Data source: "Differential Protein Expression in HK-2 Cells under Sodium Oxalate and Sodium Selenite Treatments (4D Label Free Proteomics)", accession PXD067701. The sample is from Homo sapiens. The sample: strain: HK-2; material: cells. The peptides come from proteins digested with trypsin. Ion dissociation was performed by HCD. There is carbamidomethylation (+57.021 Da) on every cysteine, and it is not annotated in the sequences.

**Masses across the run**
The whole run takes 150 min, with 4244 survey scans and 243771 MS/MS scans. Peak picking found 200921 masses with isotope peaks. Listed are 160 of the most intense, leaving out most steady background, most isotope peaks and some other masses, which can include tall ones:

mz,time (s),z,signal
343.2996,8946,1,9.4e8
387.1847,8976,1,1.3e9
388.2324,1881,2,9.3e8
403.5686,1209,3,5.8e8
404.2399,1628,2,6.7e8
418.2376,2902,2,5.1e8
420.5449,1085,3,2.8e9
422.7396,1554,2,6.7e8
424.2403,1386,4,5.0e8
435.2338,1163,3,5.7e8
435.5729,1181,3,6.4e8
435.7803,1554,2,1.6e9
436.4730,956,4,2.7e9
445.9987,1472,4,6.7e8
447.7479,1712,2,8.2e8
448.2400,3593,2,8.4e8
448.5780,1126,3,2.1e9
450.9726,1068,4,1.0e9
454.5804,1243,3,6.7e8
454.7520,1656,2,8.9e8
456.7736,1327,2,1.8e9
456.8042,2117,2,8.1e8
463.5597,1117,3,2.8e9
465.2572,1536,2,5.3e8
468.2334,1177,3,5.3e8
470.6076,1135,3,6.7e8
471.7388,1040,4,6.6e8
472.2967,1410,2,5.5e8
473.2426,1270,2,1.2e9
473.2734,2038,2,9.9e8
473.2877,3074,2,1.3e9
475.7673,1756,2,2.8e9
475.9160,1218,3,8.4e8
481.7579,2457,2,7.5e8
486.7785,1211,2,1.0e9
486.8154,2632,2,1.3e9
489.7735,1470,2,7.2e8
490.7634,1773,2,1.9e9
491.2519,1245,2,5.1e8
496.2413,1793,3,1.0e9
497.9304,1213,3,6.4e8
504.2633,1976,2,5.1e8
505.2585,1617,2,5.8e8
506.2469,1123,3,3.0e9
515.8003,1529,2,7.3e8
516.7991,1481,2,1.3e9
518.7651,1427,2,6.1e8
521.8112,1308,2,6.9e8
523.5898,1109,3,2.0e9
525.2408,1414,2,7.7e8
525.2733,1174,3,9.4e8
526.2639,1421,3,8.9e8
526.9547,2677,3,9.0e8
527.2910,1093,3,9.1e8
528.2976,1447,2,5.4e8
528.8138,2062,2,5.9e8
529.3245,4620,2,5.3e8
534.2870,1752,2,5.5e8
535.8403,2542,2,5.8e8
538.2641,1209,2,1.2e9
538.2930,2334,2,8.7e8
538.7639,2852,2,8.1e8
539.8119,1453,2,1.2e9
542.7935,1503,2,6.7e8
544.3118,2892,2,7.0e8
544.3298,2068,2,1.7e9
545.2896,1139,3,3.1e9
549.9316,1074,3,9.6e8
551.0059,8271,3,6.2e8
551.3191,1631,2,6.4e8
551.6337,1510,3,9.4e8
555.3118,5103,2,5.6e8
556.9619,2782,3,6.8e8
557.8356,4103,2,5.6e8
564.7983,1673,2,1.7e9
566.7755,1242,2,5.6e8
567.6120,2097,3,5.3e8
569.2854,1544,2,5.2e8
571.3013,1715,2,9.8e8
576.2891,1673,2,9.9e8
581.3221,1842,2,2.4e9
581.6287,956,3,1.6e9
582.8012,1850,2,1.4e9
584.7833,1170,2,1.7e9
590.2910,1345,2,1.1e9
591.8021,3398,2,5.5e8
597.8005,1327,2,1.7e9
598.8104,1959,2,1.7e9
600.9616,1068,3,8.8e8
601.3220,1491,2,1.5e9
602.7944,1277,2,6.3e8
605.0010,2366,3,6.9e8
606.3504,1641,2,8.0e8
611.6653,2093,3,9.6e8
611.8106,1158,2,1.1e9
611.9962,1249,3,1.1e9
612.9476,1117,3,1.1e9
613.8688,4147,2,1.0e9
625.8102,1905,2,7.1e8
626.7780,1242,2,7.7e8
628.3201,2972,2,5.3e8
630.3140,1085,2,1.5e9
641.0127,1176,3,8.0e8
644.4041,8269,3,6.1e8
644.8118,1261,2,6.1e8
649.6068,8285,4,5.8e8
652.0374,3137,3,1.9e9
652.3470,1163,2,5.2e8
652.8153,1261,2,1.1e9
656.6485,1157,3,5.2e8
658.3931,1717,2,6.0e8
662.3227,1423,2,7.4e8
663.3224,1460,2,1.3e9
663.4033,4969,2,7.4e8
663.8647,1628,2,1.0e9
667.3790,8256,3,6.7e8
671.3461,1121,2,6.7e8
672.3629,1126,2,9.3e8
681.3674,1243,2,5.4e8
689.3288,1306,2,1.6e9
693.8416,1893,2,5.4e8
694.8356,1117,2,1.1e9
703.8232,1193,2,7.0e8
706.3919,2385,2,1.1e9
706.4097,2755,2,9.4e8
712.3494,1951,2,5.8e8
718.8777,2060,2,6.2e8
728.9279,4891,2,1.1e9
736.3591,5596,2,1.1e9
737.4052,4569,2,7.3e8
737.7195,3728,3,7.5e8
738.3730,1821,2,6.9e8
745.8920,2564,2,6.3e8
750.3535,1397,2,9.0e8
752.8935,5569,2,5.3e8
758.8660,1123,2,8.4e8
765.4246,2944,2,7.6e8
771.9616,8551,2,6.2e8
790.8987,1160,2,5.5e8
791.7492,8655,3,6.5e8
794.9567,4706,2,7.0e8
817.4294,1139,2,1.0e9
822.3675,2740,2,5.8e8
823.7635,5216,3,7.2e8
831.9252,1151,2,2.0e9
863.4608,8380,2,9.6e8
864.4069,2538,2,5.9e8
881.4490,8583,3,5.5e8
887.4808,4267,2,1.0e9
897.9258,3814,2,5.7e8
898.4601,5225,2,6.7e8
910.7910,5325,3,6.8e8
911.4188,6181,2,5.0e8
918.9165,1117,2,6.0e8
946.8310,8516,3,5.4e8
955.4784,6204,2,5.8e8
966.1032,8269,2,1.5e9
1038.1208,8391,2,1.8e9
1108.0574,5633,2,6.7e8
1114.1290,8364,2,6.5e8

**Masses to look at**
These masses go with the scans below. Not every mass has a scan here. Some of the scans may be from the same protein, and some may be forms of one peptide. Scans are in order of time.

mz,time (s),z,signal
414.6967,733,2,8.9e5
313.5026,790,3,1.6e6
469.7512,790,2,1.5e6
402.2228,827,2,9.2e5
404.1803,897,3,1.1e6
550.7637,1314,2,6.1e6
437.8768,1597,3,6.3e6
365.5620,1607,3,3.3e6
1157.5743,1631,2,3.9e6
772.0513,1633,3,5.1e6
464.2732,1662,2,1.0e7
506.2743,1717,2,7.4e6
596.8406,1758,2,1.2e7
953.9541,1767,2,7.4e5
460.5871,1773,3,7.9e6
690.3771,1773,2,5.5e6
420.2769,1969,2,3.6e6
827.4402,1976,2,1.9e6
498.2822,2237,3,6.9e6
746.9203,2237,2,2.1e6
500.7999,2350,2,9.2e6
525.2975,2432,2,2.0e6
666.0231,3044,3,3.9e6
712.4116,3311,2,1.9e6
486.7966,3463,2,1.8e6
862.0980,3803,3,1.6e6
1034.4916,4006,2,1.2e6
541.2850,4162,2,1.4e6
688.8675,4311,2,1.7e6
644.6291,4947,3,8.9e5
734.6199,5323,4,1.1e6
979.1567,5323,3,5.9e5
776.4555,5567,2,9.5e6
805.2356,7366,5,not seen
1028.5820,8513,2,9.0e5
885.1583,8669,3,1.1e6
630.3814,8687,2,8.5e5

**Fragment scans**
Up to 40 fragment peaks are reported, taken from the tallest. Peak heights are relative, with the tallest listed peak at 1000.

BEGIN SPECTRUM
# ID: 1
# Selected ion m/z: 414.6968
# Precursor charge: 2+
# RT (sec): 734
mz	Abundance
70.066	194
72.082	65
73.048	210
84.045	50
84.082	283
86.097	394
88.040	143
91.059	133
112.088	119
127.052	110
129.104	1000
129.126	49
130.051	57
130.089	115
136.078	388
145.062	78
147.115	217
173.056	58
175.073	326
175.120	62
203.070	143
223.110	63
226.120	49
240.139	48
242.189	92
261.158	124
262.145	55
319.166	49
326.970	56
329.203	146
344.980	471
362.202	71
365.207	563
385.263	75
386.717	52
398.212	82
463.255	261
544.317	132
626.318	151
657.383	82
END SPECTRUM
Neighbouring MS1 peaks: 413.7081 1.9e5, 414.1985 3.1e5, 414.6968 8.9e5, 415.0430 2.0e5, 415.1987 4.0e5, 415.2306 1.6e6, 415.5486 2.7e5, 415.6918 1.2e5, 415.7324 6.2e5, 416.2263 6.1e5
Best match: DSYTTNK (0.99)
Source protein: Guanine nucleotide-binding protein G(I)/G(S)/G(T) subunit beta-1 (GNB1, P62873) (or a close relative)
What each peak is: immonium K-NH3 at 84.082 | a1 at 88.040 | y1-H2O at 129.104 | y1-NH3 at 130.089 | immonium Y at 136.078 | y1 at 147.115 | a2 at 175.073 | b2 at 203.070 | y2 at 261.158 | y3 at 362.202 | y4 at 463.255 | y5 at 626.318

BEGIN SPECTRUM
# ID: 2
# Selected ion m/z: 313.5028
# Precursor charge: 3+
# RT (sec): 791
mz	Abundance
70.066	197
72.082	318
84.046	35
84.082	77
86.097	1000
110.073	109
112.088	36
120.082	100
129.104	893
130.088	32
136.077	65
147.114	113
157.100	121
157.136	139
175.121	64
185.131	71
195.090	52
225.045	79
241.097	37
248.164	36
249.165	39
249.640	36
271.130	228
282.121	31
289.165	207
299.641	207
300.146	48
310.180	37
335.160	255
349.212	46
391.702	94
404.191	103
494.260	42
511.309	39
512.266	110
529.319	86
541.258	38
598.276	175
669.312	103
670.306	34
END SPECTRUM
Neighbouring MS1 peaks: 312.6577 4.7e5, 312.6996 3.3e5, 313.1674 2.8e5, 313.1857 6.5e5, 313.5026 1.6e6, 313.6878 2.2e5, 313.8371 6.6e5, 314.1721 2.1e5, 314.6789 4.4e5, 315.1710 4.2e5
Best match: GVLAGHDNR (0.99)
Source protein: Guanine nucleotide-binding protein G(I)/G(S)/G(T) subunit beta-1 (GNB1, P62873) (or a close relative)
What each peak is: immonium V at 72.082 | immonium L/I at 86.097 | immonium H at 110.073 | immonium R-NH3 at 112.088 | a2 at 129.104 | b2 at 157.100 | int LA-CO at 157.136 | y1 at 175.121 | int LA at 185.131 | int GH at 195.090 | y4++ at 271.130 | y2 at 289.165 | y5++ at 299.641 | y6++ at 335.160 | y7++ at 391.702 | y3 at 404.191 | y4 at 541.258 | y5 at 598.276 | y6 at 669.312

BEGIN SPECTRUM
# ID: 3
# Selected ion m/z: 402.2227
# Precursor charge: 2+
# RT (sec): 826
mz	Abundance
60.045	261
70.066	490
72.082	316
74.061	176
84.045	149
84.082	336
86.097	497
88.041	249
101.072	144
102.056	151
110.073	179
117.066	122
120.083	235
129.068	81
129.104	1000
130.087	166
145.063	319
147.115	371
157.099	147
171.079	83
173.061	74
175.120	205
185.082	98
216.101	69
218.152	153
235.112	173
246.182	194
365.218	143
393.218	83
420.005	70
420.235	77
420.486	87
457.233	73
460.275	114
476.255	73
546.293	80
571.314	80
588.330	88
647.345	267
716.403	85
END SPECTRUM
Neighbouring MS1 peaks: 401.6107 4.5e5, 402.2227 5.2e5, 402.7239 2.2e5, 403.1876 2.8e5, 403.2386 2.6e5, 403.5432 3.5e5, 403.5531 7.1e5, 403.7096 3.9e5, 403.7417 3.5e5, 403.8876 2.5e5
Best match: SGAQLEAK (0.98)
Source protein: Voltage-gated monoatomic cation channel TMEM109 (TMEM109, Q9BVC6)
What each peak is: a1 at 60.045 | immonium E-H2O at 84.045 | immonium K-NH3 at 84.082 | immonium L/I at 86.097 | immonium Q at 101.072 | immonium E at 102.056 | a2 at 117.066 | y1-H2O at 129.104 | y1-NH3 at 130.087 | b2 at 145.063 | y1 at 147.115 | b3 at 216.101 | y2 at 218.152 | precursor-H2O++ at 393.218 | b5 at 457.233 | y4 at 460.275 | y5-NH3 at 571.314 | y5 at 588.330 | y7 at 716.403

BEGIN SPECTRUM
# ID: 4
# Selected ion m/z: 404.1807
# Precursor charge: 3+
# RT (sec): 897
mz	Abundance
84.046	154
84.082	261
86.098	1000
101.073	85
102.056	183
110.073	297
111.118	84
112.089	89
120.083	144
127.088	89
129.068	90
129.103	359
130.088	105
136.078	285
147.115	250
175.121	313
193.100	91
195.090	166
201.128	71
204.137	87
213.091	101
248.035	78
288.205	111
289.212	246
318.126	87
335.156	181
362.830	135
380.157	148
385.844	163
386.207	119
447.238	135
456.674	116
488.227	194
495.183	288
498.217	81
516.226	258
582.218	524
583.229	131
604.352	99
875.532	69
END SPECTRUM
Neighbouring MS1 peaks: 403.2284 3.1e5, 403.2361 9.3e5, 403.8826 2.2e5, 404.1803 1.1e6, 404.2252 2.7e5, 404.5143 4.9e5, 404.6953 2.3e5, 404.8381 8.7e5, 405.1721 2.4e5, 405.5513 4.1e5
Best match: GHTGYLSCCR (0.99)
Source protein: Guanine nucleotide-binding protein G(I)/G(S)/G(T) subunit beta-1 (GNB1, P62873) (or a close relative)
What each peak is: immonium L/I at 86.098 | immonium H at 110.073 | immonium R-NH3 at 112.089 | immonium Y at 136.078 | y1 at 175.121 | b2 at 195.090 | y2-NH3 at 318.126 | y2 at 335.156 | a5 at 488.227 | y3 at 495.183 | b5-H2O at 498.217 | b5 at 516.226 | y4 at 582.218

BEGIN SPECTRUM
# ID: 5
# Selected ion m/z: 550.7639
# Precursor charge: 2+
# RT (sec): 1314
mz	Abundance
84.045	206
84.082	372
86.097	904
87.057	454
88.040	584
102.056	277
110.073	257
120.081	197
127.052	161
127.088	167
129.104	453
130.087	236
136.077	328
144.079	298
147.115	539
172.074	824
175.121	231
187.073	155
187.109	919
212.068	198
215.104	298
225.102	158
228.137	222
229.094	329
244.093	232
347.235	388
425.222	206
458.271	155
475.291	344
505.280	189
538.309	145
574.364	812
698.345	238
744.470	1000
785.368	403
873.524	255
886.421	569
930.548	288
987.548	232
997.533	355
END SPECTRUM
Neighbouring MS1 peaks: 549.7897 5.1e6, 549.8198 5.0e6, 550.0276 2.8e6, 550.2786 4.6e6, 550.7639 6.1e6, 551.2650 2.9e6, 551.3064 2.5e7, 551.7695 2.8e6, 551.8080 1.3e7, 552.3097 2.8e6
Best match: DVTSCISYR (0.99)
Source protein: Influenza virus NS1A-binding protein (IVNS1ABP, Q9Y6Y0)
What each peak is: immonium L/I at 86.097 | a1 at 88.040 | immonium Y at 136.077 | y1 at 175.121 | a2 at 187.109 | b2 at 215.104 | y3 at 425.222 | y4 at 538.309 | y5 at 698.345 | y6 at 785.368 | y7 at 886.421

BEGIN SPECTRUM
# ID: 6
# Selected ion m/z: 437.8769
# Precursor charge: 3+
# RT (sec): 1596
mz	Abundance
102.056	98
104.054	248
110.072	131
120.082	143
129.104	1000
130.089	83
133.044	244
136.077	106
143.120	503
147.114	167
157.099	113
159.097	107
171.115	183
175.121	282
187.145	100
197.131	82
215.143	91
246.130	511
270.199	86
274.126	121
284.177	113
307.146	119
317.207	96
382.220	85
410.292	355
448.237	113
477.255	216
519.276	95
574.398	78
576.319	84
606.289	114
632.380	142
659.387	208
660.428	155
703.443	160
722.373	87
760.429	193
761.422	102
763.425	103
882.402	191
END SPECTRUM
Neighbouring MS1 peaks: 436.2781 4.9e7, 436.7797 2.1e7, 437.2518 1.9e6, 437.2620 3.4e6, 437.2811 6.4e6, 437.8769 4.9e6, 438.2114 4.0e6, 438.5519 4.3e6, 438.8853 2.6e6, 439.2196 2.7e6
Best match: GVCICFYQHK (0.85)
Source protein: Nucleolar RNA helicase 2 (DDX21, Q9NR30)
What each peak is: immonium H at 110.072 | immonium F at 120.082 | a2 at 129.104 | y1-NH3 at 130.089 | immonium C(cam) at 133.044 | immonium Y at 136.077 | y1 at 147.114 | b2 at 157.099 | y2 at 284.177 | y5 at 722.373 | y6 at 882.402

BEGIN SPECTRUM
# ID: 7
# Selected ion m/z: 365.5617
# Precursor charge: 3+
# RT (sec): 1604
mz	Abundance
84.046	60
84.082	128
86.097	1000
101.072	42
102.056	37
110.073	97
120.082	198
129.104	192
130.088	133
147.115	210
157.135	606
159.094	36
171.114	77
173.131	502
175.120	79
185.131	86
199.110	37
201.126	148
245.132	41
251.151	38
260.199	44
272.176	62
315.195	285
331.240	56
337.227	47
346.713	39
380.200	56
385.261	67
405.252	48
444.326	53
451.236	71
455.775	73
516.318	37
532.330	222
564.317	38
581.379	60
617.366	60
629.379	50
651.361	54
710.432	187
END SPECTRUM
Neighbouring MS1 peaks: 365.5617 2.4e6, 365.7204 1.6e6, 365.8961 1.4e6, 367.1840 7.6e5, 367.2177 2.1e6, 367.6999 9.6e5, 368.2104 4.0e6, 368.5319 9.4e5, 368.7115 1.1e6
Best match: AITVEHLAIK (0.99)
Source protein: Nucleolar RNA helicase 2 (DDX21, Q9NR30)
What each peak is: immonium E-H2O at 84.046 | immonium K-NH3 at 84.082 | immonium L/I at 86.097 | immonium E at 102.056 | immonium H at 110.073 | y1-H2O at 129.104 | y1-NH3 at 130.088 | y1 at 147.115 | a2 at 157.135 | int TV-CO at 173.131 | b2 at 185.131 | int TV at 201.126 | int HL at 251.151 | y2 at 260.199 | y3 at 331.240 | y6-H2O++ at 346.713 | int EHL at 380.200 | y7++ at 405.252 | y4 at 444.326 | int EHLA at 451.236 | y8++ at 455.775 | y5 at 581.379 | b6 at 651.361 | y6 at 710.432

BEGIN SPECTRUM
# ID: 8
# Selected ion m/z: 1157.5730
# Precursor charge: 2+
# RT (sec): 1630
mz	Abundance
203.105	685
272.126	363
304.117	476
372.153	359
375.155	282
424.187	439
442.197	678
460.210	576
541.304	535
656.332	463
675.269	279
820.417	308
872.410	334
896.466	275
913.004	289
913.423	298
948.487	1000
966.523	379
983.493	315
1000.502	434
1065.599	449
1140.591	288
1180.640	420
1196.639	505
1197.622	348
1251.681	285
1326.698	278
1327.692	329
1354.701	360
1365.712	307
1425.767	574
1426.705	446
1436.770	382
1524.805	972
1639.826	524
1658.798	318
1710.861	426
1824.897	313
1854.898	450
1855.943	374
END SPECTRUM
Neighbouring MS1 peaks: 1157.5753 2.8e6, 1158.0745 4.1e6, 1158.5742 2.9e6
Best match: VGDSTPVSEKPVSAAVDANASESP (0.99)
Source protein: Golgi reassembly-stacking protein 2 (GORASP2, Q9H8Y8)
What each peak is: y2 at 203.105 | b3 at 272.126 | int DST at 304.117 | int DANA at 372.153 | int ASES at 375.155 | b5-H2O at 442.197 | b5 at 460.210 | int PVSEK at 541.304 | b7 at 656.332 | b17++ at 820.417 | b9 at 872.410 | b20++ at 948.487 | b21-NH3++ at 983.493 | b10 at 1000.502 | b12 at 1196.639 | a14 at 1326.698 | a14 iso1 at 1327.692 | b14 at 1354.701 | b16 at 1524.805 | b17 at 1639.826 | y17 at 1658.798 | b18 at 1710.861 | b19 at 1824.897 | y19 at 1854.898

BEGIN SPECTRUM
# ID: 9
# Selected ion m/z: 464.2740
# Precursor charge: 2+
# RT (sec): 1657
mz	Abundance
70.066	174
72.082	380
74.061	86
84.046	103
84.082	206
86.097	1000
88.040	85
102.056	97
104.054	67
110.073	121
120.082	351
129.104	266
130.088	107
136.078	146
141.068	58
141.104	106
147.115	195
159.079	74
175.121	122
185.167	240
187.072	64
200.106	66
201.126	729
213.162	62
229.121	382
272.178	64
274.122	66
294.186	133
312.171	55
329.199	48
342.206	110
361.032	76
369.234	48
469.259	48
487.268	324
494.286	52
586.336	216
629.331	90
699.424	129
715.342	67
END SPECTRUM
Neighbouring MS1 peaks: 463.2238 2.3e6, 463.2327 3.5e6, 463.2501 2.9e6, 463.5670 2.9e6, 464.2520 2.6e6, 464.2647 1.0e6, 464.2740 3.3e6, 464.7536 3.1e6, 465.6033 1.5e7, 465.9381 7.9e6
Best match: DILVGTPGR (0.99)
Source protein: Nucleolar RNA helicase 2 (DDX21, Q9NR30) (or a close relative)
What each peak is: immonium P at 70.066 | immonium V at 72.082 | immonium T at 74.061 | immonium L/I at 86.097 | a1 at 88.040 | int GT-H2O at 141.068 | int GT at 159.079 | y1 at 175.121 | int LV-CO at 185.167 | a2 at 201.126 | int LV at 213.162 | b2 at 229.121 | y3-NH3 at 312.171 | y3 at 329.199 | b3 at 342.206 | y5-H2O at 469.259 | y5 at 487.268 | y6 at 586.336 | y7 at 699.424

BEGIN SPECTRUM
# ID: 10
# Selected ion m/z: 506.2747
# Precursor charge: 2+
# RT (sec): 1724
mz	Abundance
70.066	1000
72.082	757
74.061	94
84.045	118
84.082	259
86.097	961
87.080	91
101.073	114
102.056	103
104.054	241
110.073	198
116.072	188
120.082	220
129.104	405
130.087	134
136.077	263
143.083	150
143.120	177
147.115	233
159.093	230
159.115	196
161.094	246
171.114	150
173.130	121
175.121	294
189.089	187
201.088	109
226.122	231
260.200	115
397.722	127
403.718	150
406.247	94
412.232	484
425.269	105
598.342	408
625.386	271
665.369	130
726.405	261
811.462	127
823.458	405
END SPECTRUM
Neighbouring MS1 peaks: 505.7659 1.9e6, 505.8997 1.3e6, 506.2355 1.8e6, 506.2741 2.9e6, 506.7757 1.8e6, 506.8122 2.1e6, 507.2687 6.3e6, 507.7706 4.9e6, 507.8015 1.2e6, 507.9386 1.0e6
Best match: STPQFLYR (0.95)
Source protein: Derlin-1 (DERL1, Q9BUN8)
What each peak is: immonium P at 70.066 | immonium T at 74.061 | immonium Q-NH3 at 84.045 | immonium L/I at 86.097 | immonium Q at 101.073 | immonium F at 120.082 | immonium Y at 136.077 | a2 at 161.094 | y1 at 175.121 | b2 at 189.089 | int PQ at 226.122 | y6-NH3++ at 403.718 | y6++ at 412.232 | y4 at 598.342 | y5 at 726.405 | y6 at 823.458

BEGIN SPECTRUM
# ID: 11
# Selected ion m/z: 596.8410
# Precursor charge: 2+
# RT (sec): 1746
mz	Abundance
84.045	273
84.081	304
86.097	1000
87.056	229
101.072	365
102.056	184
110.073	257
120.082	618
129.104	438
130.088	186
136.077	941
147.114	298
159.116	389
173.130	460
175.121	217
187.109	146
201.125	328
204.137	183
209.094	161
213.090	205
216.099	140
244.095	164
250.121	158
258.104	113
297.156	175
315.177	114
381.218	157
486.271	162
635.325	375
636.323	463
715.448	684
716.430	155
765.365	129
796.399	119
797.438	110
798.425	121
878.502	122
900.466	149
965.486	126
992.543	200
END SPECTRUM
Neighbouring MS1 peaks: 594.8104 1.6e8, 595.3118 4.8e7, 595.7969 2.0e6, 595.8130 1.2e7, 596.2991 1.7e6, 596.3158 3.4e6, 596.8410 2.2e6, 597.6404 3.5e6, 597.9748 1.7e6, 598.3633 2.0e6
Best match: VTNYPLTISGK (0.99)
Source protein: Medium-chain acyl-CoA ligase ACSF2, mitochondrial (ACSF2, Q96CM8)
What each peak is: immonium K-NH3 at 84.081 | immonium L/I at 86.097 | immonium N at 87.056 | y1-H2O at 129.104 | y1-NH3 at 130.088 | immonium Y at 136.077 | y1 at 147.114 | a2 at 173.130 | y2-NH3 at 187.109 | b2 at 201.125 | y2 at 204.137 | int TN at 216.099 | b3-H2O at 297.156 | y7 at 715.448 | y8 at 878.502 | y9 at 992.543

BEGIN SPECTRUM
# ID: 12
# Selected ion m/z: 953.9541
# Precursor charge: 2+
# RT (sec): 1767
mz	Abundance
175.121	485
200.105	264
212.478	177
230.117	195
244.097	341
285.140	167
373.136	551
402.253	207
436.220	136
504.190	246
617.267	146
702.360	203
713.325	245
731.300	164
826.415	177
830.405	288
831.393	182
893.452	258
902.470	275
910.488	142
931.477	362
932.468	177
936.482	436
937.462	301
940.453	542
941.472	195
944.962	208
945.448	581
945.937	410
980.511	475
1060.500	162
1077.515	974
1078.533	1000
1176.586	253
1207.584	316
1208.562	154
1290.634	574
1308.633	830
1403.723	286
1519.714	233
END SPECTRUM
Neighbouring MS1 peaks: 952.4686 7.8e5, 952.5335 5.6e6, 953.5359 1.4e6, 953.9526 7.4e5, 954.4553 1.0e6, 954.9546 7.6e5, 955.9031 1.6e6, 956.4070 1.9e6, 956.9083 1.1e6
Best match: DQEMLNVHNLNYSSSR (0.99)
Source protein: Dolichyl pyrophosphate Glc1Man9GlcNAc2 alpha-1,3-glucosyltransferase (ALG8, Q9BVK2)
What each peak is: y1 at 175.121 | b2 at 244.097 | b3 at 373.136 | y4 at 436.220 | b4 at 504.190 | b5 at 617.267 | y12++ at 702.360 | y6 at 713.325 | b6 at 731.300 | y7 at 826.415 | y8 at 940.453 | precursor-NH3++ at 945.448 | y9-NH3 at 1060.500 | y9 at 1077.515 | y10 at 1176.586 | y11 at 1290.634 | b11 at 1308.633 | y12 at 1403.723

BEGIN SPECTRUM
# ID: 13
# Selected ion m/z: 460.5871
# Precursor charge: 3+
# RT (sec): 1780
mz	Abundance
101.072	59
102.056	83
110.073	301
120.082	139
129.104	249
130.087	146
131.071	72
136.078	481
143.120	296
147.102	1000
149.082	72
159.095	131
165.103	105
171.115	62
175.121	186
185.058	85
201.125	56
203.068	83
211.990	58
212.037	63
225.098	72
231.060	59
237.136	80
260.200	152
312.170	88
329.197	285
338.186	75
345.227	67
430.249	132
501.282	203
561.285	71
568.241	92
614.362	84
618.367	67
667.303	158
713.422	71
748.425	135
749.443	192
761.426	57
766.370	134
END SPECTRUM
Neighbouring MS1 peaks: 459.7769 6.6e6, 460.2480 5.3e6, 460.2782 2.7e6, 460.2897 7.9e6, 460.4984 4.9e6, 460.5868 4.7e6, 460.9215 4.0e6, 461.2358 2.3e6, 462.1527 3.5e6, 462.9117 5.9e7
Best match: DDTVHVVIATPGR (0.99)
Source protein: Probable ATP-dependent RNA helicase DDX6 (DDX6, P26196)
What each peak is: immonium H at 110.073 | y3++ at 165.103 | y1 at 175.121 | a2 at 203.068 | b2 at 231.060 | y3-NH3 at 312.170 | y3 at 329.197 | int TVH at 338.186 | y4 at 430.249 | y5 at 501.282 | b5 at 568.241 | y6 at 614.362 | b6 at 667.303 | y7 at 713.422 | b7 at 766.370

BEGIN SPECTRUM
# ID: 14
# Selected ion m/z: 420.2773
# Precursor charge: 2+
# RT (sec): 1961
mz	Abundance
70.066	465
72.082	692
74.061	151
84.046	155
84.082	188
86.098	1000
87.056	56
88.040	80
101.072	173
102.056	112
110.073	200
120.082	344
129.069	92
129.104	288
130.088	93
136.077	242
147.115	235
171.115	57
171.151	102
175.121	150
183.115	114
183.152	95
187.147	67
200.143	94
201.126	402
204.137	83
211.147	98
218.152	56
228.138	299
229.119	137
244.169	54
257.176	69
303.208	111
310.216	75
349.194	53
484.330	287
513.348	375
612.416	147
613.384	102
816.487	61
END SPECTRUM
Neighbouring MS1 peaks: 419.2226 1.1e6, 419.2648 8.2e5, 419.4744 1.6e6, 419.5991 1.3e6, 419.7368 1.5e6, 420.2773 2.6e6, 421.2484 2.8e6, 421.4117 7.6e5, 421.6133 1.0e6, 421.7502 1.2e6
Best match: GAVVPLVGK (0.99)
Source protein: CYFIP-related Rac1 interactor B (CYRIB, Q9NUQ9)
What each peak is: immonium P at 70.066 | immonium V at 72.082 | immonium K-NH3 at 84.082 | immonium L/I at 86.098 | a2 at 101.072 | b2 at 129.069 | y1-H2O at 129.104 | y1-NH3 at 130.088 | y1 at 147.115 | int AV at 171.115 | int PL-CO at 183.152 | a3 at 200.143 | y2 at 204.137 | int PL at 211.147 | b3 at 228.138 | y5++ at 257.176 | y3 at 303.208 | int VPL at 310.216 | y5 at 513.348 | y6 at 612.416

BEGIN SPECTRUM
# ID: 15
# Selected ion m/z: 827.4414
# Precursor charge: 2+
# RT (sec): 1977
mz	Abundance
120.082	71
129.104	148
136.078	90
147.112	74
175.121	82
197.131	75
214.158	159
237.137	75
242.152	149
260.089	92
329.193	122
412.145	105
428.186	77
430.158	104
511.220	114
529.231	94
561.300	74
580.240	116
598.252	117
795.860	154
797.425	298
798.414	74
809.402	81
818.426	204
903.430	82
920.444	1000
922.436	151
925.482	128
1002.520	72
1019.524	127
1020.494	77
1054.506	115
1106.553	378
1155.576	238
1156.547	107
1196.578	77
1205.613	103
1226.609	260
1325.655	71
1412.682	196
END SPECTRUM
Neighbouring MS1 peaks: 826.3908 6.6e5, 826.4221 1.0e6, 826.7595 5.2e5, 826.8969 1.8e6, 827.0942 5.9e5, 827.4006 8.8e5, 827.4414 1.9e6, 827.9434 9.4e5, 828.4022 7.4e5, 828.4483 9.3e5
Best match: QLSVATEQPELEGPR (0.99)
Source protein: Nucleolar RNA helicase 2 (DDX21, Q9NR30)
What each peak is: y1 at 175.121 | a2 at 214.158 | b2 at 242.152 | y3 at 329.193 | y7 at 797.425 | precursor-H2O++ at 818.426 | y8 at 925.482 | y9 at 1054.506 | y10 at 1155.576 | y11 at 1226.609 | b12 at 1325.655 | y13 at 1412.682

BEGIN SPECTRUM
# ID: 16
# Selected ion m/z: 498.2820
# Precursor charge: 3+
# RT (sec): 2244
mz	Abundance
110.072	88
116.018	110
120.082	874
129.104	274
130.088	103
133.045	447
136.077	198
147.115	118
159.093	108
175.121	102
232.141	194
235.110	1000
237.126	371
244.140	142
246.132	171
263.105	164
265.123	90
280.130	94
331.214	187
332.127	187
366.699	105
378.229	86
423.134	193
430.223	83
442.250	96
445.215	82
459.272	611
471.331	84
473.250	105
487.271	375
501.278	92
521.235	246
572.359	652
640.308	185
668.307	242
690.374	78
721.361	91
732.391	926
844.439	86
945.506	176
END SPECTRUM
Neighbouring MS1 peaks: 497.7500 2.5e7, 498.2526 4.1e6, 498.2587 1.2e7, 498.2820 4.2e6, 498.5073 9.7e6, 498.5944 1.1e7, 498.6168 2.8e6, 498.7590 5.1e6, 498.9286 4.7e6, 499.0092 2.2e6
Best match: LDDTVHVVIATPGR (0.90)
Source protein: Probable ATP-dependent RNA helicase DDX6 (DDX6, P26196)
What each peak is: immonium H at 110.072 | y1 at 175.121 | y2 at 232.141 | y5 at 501.278 | y13++ at 690.374

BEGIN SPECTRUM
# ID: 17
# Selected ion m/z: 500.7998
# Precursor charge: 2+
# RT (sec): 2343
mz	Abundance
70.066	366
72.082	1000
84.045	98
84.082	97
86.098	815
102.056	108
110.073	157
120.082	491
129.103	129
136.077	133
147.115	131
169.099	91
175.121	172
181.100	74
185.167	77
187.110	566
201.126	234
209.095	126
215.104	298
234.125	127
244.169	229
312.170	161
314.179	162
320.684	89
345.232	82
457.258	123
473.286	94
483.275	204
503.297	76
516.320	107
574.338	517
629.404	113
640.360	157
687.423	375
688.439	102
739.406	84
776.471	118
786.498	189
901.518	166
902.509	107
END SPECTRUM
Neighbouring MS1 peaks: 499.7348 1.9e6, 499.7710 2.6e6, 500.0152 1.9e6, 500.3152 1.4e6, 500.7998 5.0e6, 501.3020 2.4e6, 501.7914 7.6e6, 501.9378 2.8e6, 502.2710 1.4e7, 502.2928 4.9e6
Best match: VDVLTQIGR (0.99)
Source protein: Voltage-gated monoatomic cation channel TMEM109 (TMEM109, Q9BVC6)
What each peak is: immonium V at 72.082 | immonium Q-NH3 at 84.045 | immonium L/I at 86.098 | y1 at 175.121 | a2 at 187.110 | b2 at 215.104 | b3 at 314.179 | y3 at 345.232 | y4 at 473.286 | y5 at 574.338 | y6 at 687.423 | y7 at 786.498 | y8 at 901.518

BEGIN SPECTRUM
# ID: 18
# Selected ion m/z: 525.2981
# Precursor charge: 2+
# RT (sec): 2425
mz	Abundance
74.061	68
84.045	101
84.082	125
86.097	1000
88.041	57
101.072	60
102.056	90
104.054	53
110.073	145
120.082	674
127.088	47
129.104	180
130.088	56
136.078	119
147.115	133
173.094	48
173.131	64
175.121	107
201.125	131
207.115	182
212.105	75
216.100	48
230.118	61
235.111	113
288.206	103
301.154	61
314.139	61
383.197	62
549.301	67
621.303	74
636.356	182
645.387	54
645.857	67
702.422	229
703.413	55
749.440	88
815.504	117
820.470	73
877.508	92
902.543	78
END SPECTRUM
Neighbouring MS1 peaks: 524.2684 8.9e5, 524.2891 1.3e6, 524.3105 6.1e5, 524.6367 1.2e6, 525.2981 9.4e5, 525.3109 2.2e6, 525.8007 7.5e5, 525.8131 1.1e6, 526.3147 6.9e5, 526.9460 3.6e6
Best match: ATGAISAVFGR (0.85)
Source protein: Transformation/transcription domain-associated protein (TRRAP, Q9Y4A5)
What each peak is: immonium T at 74.061 | immonium L/I at 86.097 | immonium F at 120.082 | b2 at 173.094 | int IS-CO at 173.131 | y1 at 175.121 | int IS at 201.125 | b3-H2O at 212.105 | b3 at 230.118 | b4 at 301.154 | y6 at 636.356 | y7 at 749.440 | y9 at 877.508

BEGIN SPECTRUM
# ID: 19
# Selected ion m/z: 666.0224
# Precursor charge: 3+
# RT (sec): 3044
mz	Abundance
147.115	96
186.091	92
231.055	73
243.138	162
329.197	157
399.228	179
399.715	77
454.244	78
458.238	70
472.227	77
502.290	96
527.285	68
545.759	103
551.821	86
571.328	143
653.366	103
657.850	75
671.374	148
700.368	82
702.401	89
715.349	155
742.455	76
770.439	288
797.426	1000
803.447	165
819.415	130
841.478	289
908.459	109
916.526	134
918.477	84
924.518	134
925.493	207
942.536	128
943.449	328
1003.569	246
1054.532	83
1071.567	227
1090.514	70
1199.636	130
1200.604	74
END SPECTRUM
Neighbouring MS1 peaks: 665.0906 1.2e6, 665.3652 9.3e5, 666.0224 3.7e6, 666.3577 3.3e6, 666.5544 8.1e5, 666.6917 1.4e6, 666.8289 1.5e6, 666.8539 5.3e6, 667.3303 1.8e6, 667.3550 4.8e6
Best match: RWQLSVATEQPELEGPR (0.99)
Source protein: Nucleolar RNA helicase 2 (DDX21, Q9NR30)
What each peak is: int EL at 243.138 | y3 at 329.197 | y8-H2O++ at 454.244 | y4 at 458.238 | b9-H2O++ at 527.285 | y5 at 571.328 | b5-H2O at 653.366 | b5 at 671.374 | y6 at 700.368 | b6 at 770.439 | y7 at 797.426 | b7 at 841.478 | y8-NH3 at 908.459 | b8-H2O at 924.518 | b8-NH3 at 925.493 | b8 at 942.536 | y9 at 1054.532 | b9 at 1071.567 | b10 at 1199.636

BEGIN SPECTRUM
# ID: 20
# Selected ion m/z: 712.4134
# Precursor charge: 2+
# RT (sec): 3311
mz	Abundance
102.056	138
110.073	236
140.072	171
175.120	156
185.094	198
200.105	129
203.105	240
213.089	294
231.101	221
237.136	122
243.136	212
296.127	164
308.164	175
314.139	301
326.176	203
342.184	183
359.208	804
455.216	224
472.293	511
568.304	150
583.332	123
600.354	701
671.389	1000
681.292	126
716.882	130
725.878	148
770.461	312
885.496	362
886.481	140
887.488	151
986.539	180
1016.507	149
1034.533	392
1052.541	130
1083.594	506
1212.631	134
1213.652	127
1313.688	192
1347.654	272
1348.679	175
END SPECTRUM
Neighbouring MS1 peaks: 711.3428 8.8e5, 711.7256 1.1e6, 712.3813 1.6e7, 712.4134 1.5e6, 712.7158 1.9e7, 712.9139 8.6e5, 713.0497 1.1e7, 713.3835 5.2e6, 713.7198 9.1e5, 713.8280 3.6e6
Best match: LPGQMAGTPITPLK (0.55)
Source protein: Golgi reassembly-stacking protein 2 (GORASP2, Q9H8Y8), if the peptide is right
What each peak is: y12 at 1213.652

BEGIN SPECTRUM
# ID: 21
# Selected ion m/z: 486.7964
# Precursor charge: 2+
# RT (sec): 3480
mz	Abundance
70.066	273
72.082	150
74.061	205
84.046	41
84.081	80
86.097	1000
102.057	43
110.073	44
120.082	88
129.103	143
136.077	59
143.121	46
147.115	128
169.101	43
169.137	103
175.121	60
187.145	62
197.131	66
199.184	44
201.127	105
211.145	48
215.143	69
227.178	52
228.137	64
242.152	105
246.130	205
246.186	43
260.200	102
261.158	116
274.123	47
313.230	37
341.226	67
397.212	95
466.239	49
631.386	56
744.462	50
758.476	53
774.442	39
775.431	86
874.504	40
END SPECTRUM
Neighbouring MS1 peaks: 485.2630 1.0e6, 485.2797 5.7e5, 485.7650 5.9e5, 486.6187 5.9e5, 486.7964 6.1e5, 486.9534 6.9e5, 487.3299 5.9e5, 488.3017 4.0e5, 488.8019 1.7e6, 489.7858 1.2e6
Best match: IDILTELR (0.55)
What each peak is: immonium T at 74.061 | immonium E-H2O at 84.046 | immonium L/I at 86.097 | y1 at 175.121 | a2 at 201.127 | y5 at 631.386 | y6 at 744.462

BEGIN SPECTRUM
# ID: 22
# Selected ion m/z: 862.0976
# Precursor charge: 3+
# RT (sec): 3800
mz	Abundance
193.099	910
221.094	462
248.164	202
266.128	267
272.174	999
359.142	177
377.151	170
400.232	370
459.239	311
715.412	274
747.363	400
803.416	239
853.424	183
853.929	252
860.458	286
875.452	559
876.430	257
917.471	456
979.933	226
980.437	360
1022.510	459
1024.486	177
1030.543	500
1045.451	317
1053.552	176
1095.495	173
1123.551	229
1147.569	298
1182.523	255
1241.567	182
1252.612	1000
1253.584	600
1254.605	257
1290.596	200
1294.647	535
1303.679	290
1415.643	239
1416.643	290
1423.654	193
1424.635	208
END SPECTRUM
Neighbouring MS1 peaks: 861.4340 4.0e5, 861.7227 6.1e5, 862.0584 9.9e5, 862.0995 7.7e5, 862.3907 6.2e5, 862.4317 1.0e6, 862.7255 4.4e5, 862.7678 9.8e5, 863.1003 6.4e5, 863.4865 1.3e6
Best match: HQPANAQIGLMEGNTFCTTLQPR (0.99)
Source protein: Transformation/transcription domain-associated protein (TRRAP, Q9Y4A5)
What each peak is: b2 at 266.128 | y2 at 272.174 | y3 at 400.232 | b9++ at 459.239 | y6 at 715.412 | b7 at 747.363 | b8 at 860.458 | y7 at 875.452 | b9 at 917.471 | y8 at 1022.510 | b10 at 1030.543 | y9 at 1123.551 | y11 at 1294.647 | y12 at 1423.654

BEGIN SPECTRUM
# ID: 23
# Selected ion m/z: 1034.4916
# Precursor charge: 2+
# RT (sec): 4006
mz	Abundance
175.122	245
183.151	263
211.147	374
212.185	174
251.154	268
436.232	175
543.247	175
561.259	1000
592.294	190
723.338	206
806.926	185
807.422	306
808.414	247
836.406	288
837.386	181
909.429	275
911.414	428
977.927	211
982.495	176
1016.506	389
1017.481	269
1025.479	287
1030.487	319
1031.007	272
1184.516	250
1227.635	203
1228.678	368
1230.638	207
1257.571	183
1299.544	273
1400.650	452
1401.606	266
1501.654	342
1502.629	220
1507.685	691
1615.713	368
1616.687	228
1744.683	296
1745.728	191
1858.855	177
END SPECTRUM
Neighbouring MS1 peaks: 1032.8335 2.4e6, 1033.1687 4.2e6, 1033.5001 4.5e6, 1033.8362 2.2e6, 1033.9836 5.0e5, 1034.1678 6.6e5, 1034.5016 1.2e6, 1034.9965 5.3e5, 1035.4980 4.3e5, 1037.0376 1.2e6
Best match: LPIENTTDCLSTMASVCR (0.99)
Source protein: CYFIP-related Rac1 interactor B (CYRIB, Q9NUQ9)
What each peak is: y1 at 175.122 | a2 at 183.151 | b2 at 211.147 | y5 at 592.294 | y6 at 723.338 | y8 at 911.414 | y17++ at 977.927 | precursor-H2O++ at 1025.479 | y10 at 1184.516 | y11 at 1299.544 | y13 at 1501.654 | y14 at 1615.713

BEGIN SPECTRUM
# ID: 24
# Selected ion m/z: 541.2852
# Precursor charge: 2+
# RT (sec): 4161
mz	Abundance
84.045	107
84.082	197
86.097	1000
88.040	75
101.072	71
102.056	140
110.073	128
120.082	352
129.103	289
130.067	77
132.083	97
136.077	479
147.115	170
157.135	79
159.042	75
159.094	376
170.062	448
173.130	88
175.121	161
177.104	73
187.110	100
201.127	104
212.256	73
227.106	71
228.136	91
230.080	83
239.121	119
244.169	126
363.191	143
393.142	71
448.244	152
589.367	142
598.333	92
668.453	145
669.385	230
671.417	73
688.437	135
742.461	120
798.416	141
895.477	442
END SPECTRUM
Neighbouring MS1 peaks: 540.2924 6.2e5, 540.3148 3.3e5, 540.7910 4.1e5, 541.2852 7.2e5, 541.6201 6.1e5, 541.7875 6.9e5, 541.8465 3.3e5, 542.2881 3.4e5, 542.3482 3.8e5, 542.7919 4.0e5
Best match: WPEAFLYR (0.99)
Source protein: Derlin-1 (DERL1, Q9BUN8)
What each peak is: immonium E-H2O at 84.045 | immonium L/I at 86.097 | immonium E at 102.056 | immonium F at 120.082 | immonium Y at 136.077 | immonium W at 159.094 | y1 at 175.121 | int PE at 227.106 | y7++ at 448.244 | y4 at 598.333 | y5 at 669.385 | y6 at 798.416 | y7 at 895.477

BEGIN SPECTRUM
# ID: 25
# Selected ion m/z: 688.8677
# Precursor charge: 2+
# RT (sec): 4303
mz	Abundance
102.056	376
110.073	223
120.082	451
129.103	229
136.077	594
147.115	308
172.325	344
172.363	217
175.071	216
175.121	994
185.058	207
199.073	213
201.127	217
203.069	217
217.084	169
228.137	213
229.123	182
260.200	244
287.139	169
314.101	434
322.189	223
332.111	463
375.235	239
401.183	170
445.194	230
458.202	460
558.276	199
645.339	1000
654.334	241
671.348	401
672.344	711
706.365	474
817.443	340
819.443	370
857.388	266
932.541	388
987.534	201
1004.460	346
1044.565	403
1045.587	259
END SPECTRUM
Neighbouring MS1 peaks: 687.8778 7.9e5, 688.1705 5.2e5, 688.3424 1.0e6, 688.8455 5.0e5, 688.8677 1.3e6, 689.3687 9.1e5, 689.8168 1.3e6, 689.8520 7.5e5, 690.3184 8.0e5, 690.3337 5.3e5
Best match: DTDILLGATCGLK (0.99)
Source protein: Glycerol-3-phosphate phosphatase (PGP, A6NDG6)
What each peak is: y1-H2O at 129.103 | y1 at 147.115 | b2-H2O at 199.073 | b2 at 217.084 | y2 at 260.200 | b3-H2O at 314.101 | b3 at 332.111 | b4 at 445.194 | b5 at 558.276 | b6 at 671.348 | y7 at 706.365 | y8 at 819.443 | y9 at 932.541 | y10 at 1045.587

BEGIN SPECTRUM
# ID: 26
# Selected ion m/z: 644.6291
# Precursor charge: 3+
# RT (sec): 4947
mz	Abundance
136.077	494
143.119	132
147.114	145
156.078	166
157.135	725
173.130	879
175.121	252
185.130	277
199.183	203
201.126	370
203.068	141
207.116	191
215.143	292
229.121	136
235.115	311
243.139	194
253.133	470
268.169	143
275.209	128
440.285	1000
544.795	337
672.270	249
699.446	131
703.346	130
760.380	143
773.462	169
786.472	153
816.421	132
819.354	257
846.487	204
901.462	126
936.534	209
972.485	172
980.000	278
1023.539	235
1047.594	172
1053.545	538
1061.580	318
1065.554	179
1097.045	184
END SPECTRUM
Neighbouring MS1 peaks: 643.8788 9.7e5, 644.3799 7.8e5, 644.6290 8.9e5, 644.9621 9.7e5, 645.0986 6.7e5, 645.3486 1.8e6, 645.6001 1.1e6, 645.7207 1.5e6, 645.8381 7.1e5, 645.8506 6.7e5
Best match: DSEDNPQTLLFSATCPH (0.70)
Source protein: Nucleolar RNA helicase 2 (DDX21, Q9NR30), if the peptide is right
What each peak is: y1 at 156.078 | b2 at 203.068 | y2 at 253.133 | y7 at 819.354

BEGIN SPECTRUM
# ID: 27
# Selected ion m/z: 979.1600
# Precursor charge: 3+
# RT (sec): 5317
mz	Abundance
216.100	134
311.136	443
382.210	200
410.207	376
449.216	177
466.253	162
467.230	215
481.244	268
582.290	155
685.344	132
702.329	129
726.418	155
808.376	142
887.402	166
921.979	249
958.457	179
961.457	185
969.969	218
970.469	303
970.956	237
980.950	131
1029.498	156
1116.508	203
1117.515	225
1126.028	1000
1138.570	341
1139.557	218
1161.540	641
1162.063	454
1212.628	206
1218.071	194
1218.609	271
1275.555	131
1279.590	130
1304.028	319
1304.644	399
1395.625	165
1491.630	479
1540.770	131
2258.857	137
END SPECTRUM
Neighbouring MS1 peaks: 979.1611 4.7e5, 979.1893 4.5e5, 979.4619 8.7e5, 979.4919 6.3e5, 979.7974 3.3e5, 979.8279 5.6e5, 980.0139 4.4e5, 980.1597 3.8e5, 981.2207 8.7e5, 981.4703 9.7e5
Best match: GSALGDLAPSRPPSFSPCPAEDLFPGHR (0.90)
Source protein: Leucine-rich repeat and calponin homology domain-containing protein 4 (LRCH4, O75427)
What each peak is: b3 at 216.100 | y4 at 466.253 | b8 at 685.344 | y6 at 726.418 | y8 at 970.469 | y20-NH3++ at 1117.515 | y20++ at 1126.028 | y10 at 1138.570 | y21++ at 1161.540 | b23++ at 1162.063 | y12 at 1395.625 | b16 at 1540.770

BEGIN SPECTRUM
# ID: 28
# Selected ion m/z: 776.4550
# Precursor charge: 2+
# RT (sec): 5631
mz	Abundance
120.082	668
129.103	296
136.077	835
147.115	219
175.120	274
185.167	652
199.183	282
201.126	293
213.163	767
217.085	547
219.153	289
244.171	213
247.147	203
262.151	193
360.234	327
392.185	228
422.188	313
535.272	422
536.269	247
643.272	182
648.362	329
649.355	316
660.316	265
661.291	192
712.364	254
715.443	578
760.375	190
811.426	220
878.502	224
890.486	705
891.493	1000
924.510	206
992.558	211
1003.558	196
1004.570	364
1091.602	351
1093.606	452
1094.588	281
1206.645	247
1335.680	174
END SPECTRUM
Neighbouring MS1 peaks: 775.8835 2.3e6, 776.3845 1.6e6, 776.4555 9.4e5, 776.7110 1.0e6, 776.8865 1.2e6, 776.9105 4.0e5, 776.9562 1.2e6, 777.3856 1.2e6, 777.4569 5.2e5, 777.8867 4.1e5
Compared with scan 11, this peptide measures about 359.23 Da heavier. The peaks in common include scan 11's y1, y7, y8 and y9.
Best match: IVFVTNYPLTISGK (0.99)
Source protein: Medium-chain acyl-CoA ligase ACSF2, mitochondrial (ACSF2, Q96CM8)
What each peak is: immonium F at 120.082 | y1-H2O at 129.103 | immonium Y at 136.077 | y1 at 147.115 | a2 at 185.167 | b2 at 213.163 | b3 at 360.234 | y7 at 715.443 | y8 at 878.502 | y9 at 992.558 | y10 at 1093.606

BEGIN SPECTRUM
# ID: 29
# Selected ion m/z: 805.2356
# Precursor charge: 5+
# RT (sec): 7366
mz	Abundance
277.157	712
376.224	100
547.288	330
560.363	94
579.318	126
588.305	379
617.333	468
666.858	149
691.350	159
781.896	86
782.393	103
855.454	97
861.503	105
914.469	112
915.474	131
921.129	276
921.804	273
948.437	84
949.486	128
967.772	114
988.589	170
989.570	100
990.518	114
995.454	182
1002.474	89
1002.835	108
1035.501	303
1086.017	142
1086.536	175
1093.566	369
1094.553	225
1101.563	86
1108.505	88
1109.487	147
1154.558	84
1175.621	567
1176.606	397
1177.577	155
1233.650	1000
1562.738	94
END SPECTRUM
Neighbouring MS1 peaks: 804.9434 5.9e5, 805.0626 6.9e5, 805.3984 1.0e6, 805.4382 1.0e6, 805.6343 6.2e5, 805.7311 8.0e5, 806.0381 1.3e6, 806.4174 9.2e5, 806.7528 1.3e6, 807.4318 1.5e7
Best match: GVPVLHLISTPFPAVWHTPADTEVNLHPPTVHNLCR (0.60)
Source protein: Glutaminyl-peptide cyclotransferase-like protein (QPCTL, Q9NXS2), if the peptide is right
What each peak is: y9++ at 547.288 | y24+++ at 921.129 | y18++ at 1035.501 | y19++ at 1086.017 | y9 at 1093.566 | y20++ at 1154.558 | b23++ at 1233.650

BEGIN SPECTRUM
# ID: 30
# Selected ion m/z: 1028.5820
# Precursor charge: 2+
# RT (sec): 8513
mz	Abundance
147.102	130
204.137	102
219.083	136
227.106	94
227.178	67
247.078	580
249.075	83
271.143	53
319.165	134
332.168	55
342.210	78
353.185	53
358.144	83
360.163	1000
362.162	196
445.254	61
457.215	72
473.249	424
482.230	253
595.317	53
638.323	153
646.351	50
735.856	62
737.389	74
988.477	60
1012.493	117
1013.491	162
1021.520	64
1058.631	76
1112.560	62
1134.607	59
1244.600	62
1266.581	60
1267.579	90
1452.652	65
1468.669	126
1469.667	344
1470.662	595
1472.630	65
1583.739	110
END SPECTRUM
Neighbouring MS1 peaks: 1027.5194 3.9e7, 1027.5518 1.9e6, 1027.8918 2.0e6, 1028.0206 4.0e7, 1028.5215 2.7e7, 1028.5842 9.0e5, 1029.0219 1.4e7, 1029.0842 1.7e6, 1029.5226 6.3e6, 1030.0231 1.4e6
Best match: QAAPVTLQLLFLDGEEALK (0.60)
Source protein: Glutaminyl-peptide cyclotransferase-like protein (QPCTL, Q9NXS2), if the peptide is right
What each peak is: b3 at 271.143 | y6 at 646.351 | y9 at 1021.520 | y10 at 1134.607

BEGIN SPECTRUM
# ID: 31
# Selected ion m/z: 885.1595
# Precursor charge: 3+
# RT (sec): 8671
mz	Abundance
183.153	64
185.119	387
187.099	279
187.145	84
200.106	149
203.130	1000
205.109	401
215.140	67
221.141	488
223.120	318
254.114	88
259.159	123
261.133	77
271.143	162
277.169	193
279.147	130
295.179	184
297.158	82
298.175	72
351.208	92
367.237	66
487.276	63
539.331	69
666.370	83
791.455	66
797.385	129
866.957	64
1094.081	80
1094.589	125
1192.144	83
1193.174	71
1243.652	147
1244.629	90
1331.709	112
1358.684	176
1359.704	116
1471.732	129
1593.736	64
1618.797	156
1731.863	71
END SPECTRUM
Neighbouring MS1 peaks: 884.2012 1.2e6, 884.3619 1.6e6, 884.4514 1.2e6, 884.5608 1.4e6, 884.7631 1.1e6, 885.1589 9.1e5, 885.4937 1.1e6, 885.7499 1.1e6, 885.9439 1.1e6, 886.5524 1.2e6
Best match: QAAPVTLQLLFLDGEEALKEWGPK (0.90)
Source protein: Glutaminyl-peptide cyclotransferase-like protein (QPCTL, Q9NXS2)
What each peak is: b2 at 200.106 | b3-NH3 at 254.114 | b3 at 271.143 | int PVT at 298.175 | y4 at 487.276 | b8-H2O at 791.455 | y19++ at 1094.081 | y19++ iso1 at 1094.589 | y21++ at 1192.144 | y11 at 1243.652 | y12 at 1358.684 | y13 at 1471.732 | y14 at 1618.797 | y15 at 1731.863

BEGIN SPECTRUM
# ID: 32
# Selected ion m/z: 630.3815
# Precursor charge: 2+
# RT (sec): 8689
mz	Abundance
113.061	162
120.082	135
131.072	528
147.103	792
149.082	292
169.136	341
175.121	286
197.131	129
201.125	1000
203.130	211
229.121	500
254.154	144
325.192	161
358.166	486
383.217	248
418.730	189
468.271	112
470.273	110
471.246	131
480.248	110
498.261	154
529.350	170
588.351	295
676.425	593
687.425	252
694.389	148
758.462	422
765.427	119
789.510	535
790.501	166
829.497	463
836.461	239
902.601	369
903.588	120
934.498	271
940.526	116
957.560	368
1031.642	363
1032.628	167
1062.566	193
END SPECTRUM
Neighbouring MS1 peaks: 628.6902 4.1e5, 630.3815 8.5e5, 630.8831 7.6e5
Best match: DIELLFQLLR (0.99)
Source protein: Transformation/transcription domain-associated protein (TRRAP, Q9Y4A5)
What each peak is: immonium F at 120.082 | y1 at 175.121 | a2 at 201.125 | b2 at 229.121 | b3 at 358.166 | b4 at 471.246 | y4 at 529.350 | y5 at 676.425 | y6 at 789.510 | y7 at 902.601 | y8 at 1031.642

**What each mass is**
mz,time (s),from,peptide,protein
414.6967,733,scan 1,DSYTTNK,GNB1 (or a close relative)
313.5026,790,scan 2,GVLAGHDNR,GNB1 (or a close relative)
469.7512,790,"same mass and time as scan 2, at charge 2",GVLAGHDNR,GNB1 (or a close relative)
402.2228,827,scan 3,SGAQLEAK,TMEM109
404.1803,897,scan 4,GHTGYLSCCR,GNB1 (or a close relative)
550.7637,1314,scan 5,DVTSCISYR,IVNS1ABP
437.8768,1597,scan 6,GVCICFYQHK,DDX21
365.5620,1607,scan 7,AITVEHLAIK,DDX21
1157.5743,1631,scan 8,VGDSTPVSEKPVSAAVDANASESP,GORASP2
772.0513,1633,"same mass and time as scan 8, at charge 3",VGDSTPVSEKPVSAAVDANASESP,GORASP2
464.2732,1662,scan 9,DILVGTPGR,DDX21 (or a close relative)
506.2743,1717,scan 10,STPQFLYR,DERL1
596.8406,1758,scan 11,VTNYPLTISGK,ACSF2
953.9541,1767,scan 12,DQEMLNVHNLNYSSSR,ALG8
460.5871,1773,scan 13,DDTVHVVIATPGR,DDX6
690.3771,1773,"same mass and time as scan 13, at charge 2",DDTVHVVIATPGR,DDX6
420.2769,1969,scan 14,GAVVPLVGK,CYRIB
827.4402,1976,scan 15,QLSVATEQPELEGPR,DDX21
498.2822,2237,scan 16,LDDTVHVVIATPGR,DDX6
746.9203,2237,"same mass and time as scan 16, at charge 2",LDDTVHVVIATPGR,DDX6
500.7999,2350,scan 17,VDVLTQIGR,TMEM109
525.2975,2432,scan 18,ATGAISAVFGR,TRRAP
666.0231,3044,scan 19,RWQLSVATEQPELEGPR,DDX21
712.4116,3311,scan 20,LPGQMAGTPITPLK (uncertain),"GORASP2, if the peptide is right"
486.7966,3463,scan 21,IDILTELR (uncertain),-
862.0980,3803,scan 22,HQPANAQIGLMEGNTFCTTLQPR,TRRAP
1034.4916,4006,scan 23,LPIENTTDCLSTMASVCR,CYRIB
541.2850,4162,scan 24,WPEAFLYR,DERL1
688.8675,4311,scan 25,DTDILLGATCGLK,PGP
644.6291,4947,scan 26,DSEDNPQTLLFSATCPH (uncertain),"DDX21, if the peptide is right"
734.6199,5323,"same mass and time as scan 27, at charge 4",GSALGDLAPSRPPSFSPCPAEDLFPGHR,LRCH4
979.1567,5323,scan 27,GSALGDLAPSRPPSFSPCPAEDLFPGHR,LRCH4
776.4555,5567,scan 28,IVFVTNYPLTISGK,ACSF2
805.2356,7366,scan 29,GVPVLHLISTPFPAVWHTPADTEVNLHPPTVHNLCR (uncertain),"QPCTL, if the peptide is right"
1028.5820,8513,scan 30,QAAPVTLQLLFLDGEEALK (uncertain),"QPCTL, if the peptide is right"
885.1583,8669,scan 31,QAAPVTLQLLFLDGEEALKEWGPK,QPCTL
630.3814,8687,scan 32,DIELLFQLLR,TRRAP

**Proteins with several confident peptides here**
- Scans 1, 2 and 4: 3 peptides of Guanine nucleotide-binding protein G(I)/G(S)/G(T) subunit beta-1 (GNB1, P62873). These scans cover residues 83-89, 141-150 and 306-314 of its 340 residues. Each could also come from a close relative.
- Scans 3 and 17: 2 peptides of Voltage-gated monoatomic cation channel TMEM109 (TMEM109, Q9BVC6). These scans cover residues 51-59 and 208-215 of its 243 residues.
- Scans 6, 7, 9, 15 and 19: 5 peptides of Nucleolar RNA helicase 2 (DDX21, Q9NR30). These scans cover residues 310-318, 408-417, 535-544 and 702-718 of its 783 residues. 1 of the peptides could also come from a close relative. Scan 26 may belong here too.
- Scans 10 and 24: 2 peptides of Derlin-1 (DERL1, Q9BUN8). These scans cover residues 42-49 and 201-208 of its 251 residues.
- Scans 11 and 28: 2 peptides of Medium-chain acyl-CoA ligase ACSF2, mitochondrial (ACSF2, Q96CM8). These scans cover residues 586-599 of its 615 residues.
- Scans 13 and 16: 2 peptides of Probable ATP-dependent RNA helicase DDX6 (DDX6, P26196). These scans cover residues 212-225 of its 483 residues.
- Scans 14 and 23: 2 peptides of CYFIP-related Rac1 interactor B (CYRIB, Q9NUQ9). These scans cover residues 81-89 and 215-232 of its 324 residues.
- Scans 18, 22 and 32: 3 peptides of Transformation/transcription domain-associated protein (TRRAP, Q9Y4A5). These scans cover residues 1299-1321, 1710-1719 and 2064-2074 of its 3859 residues.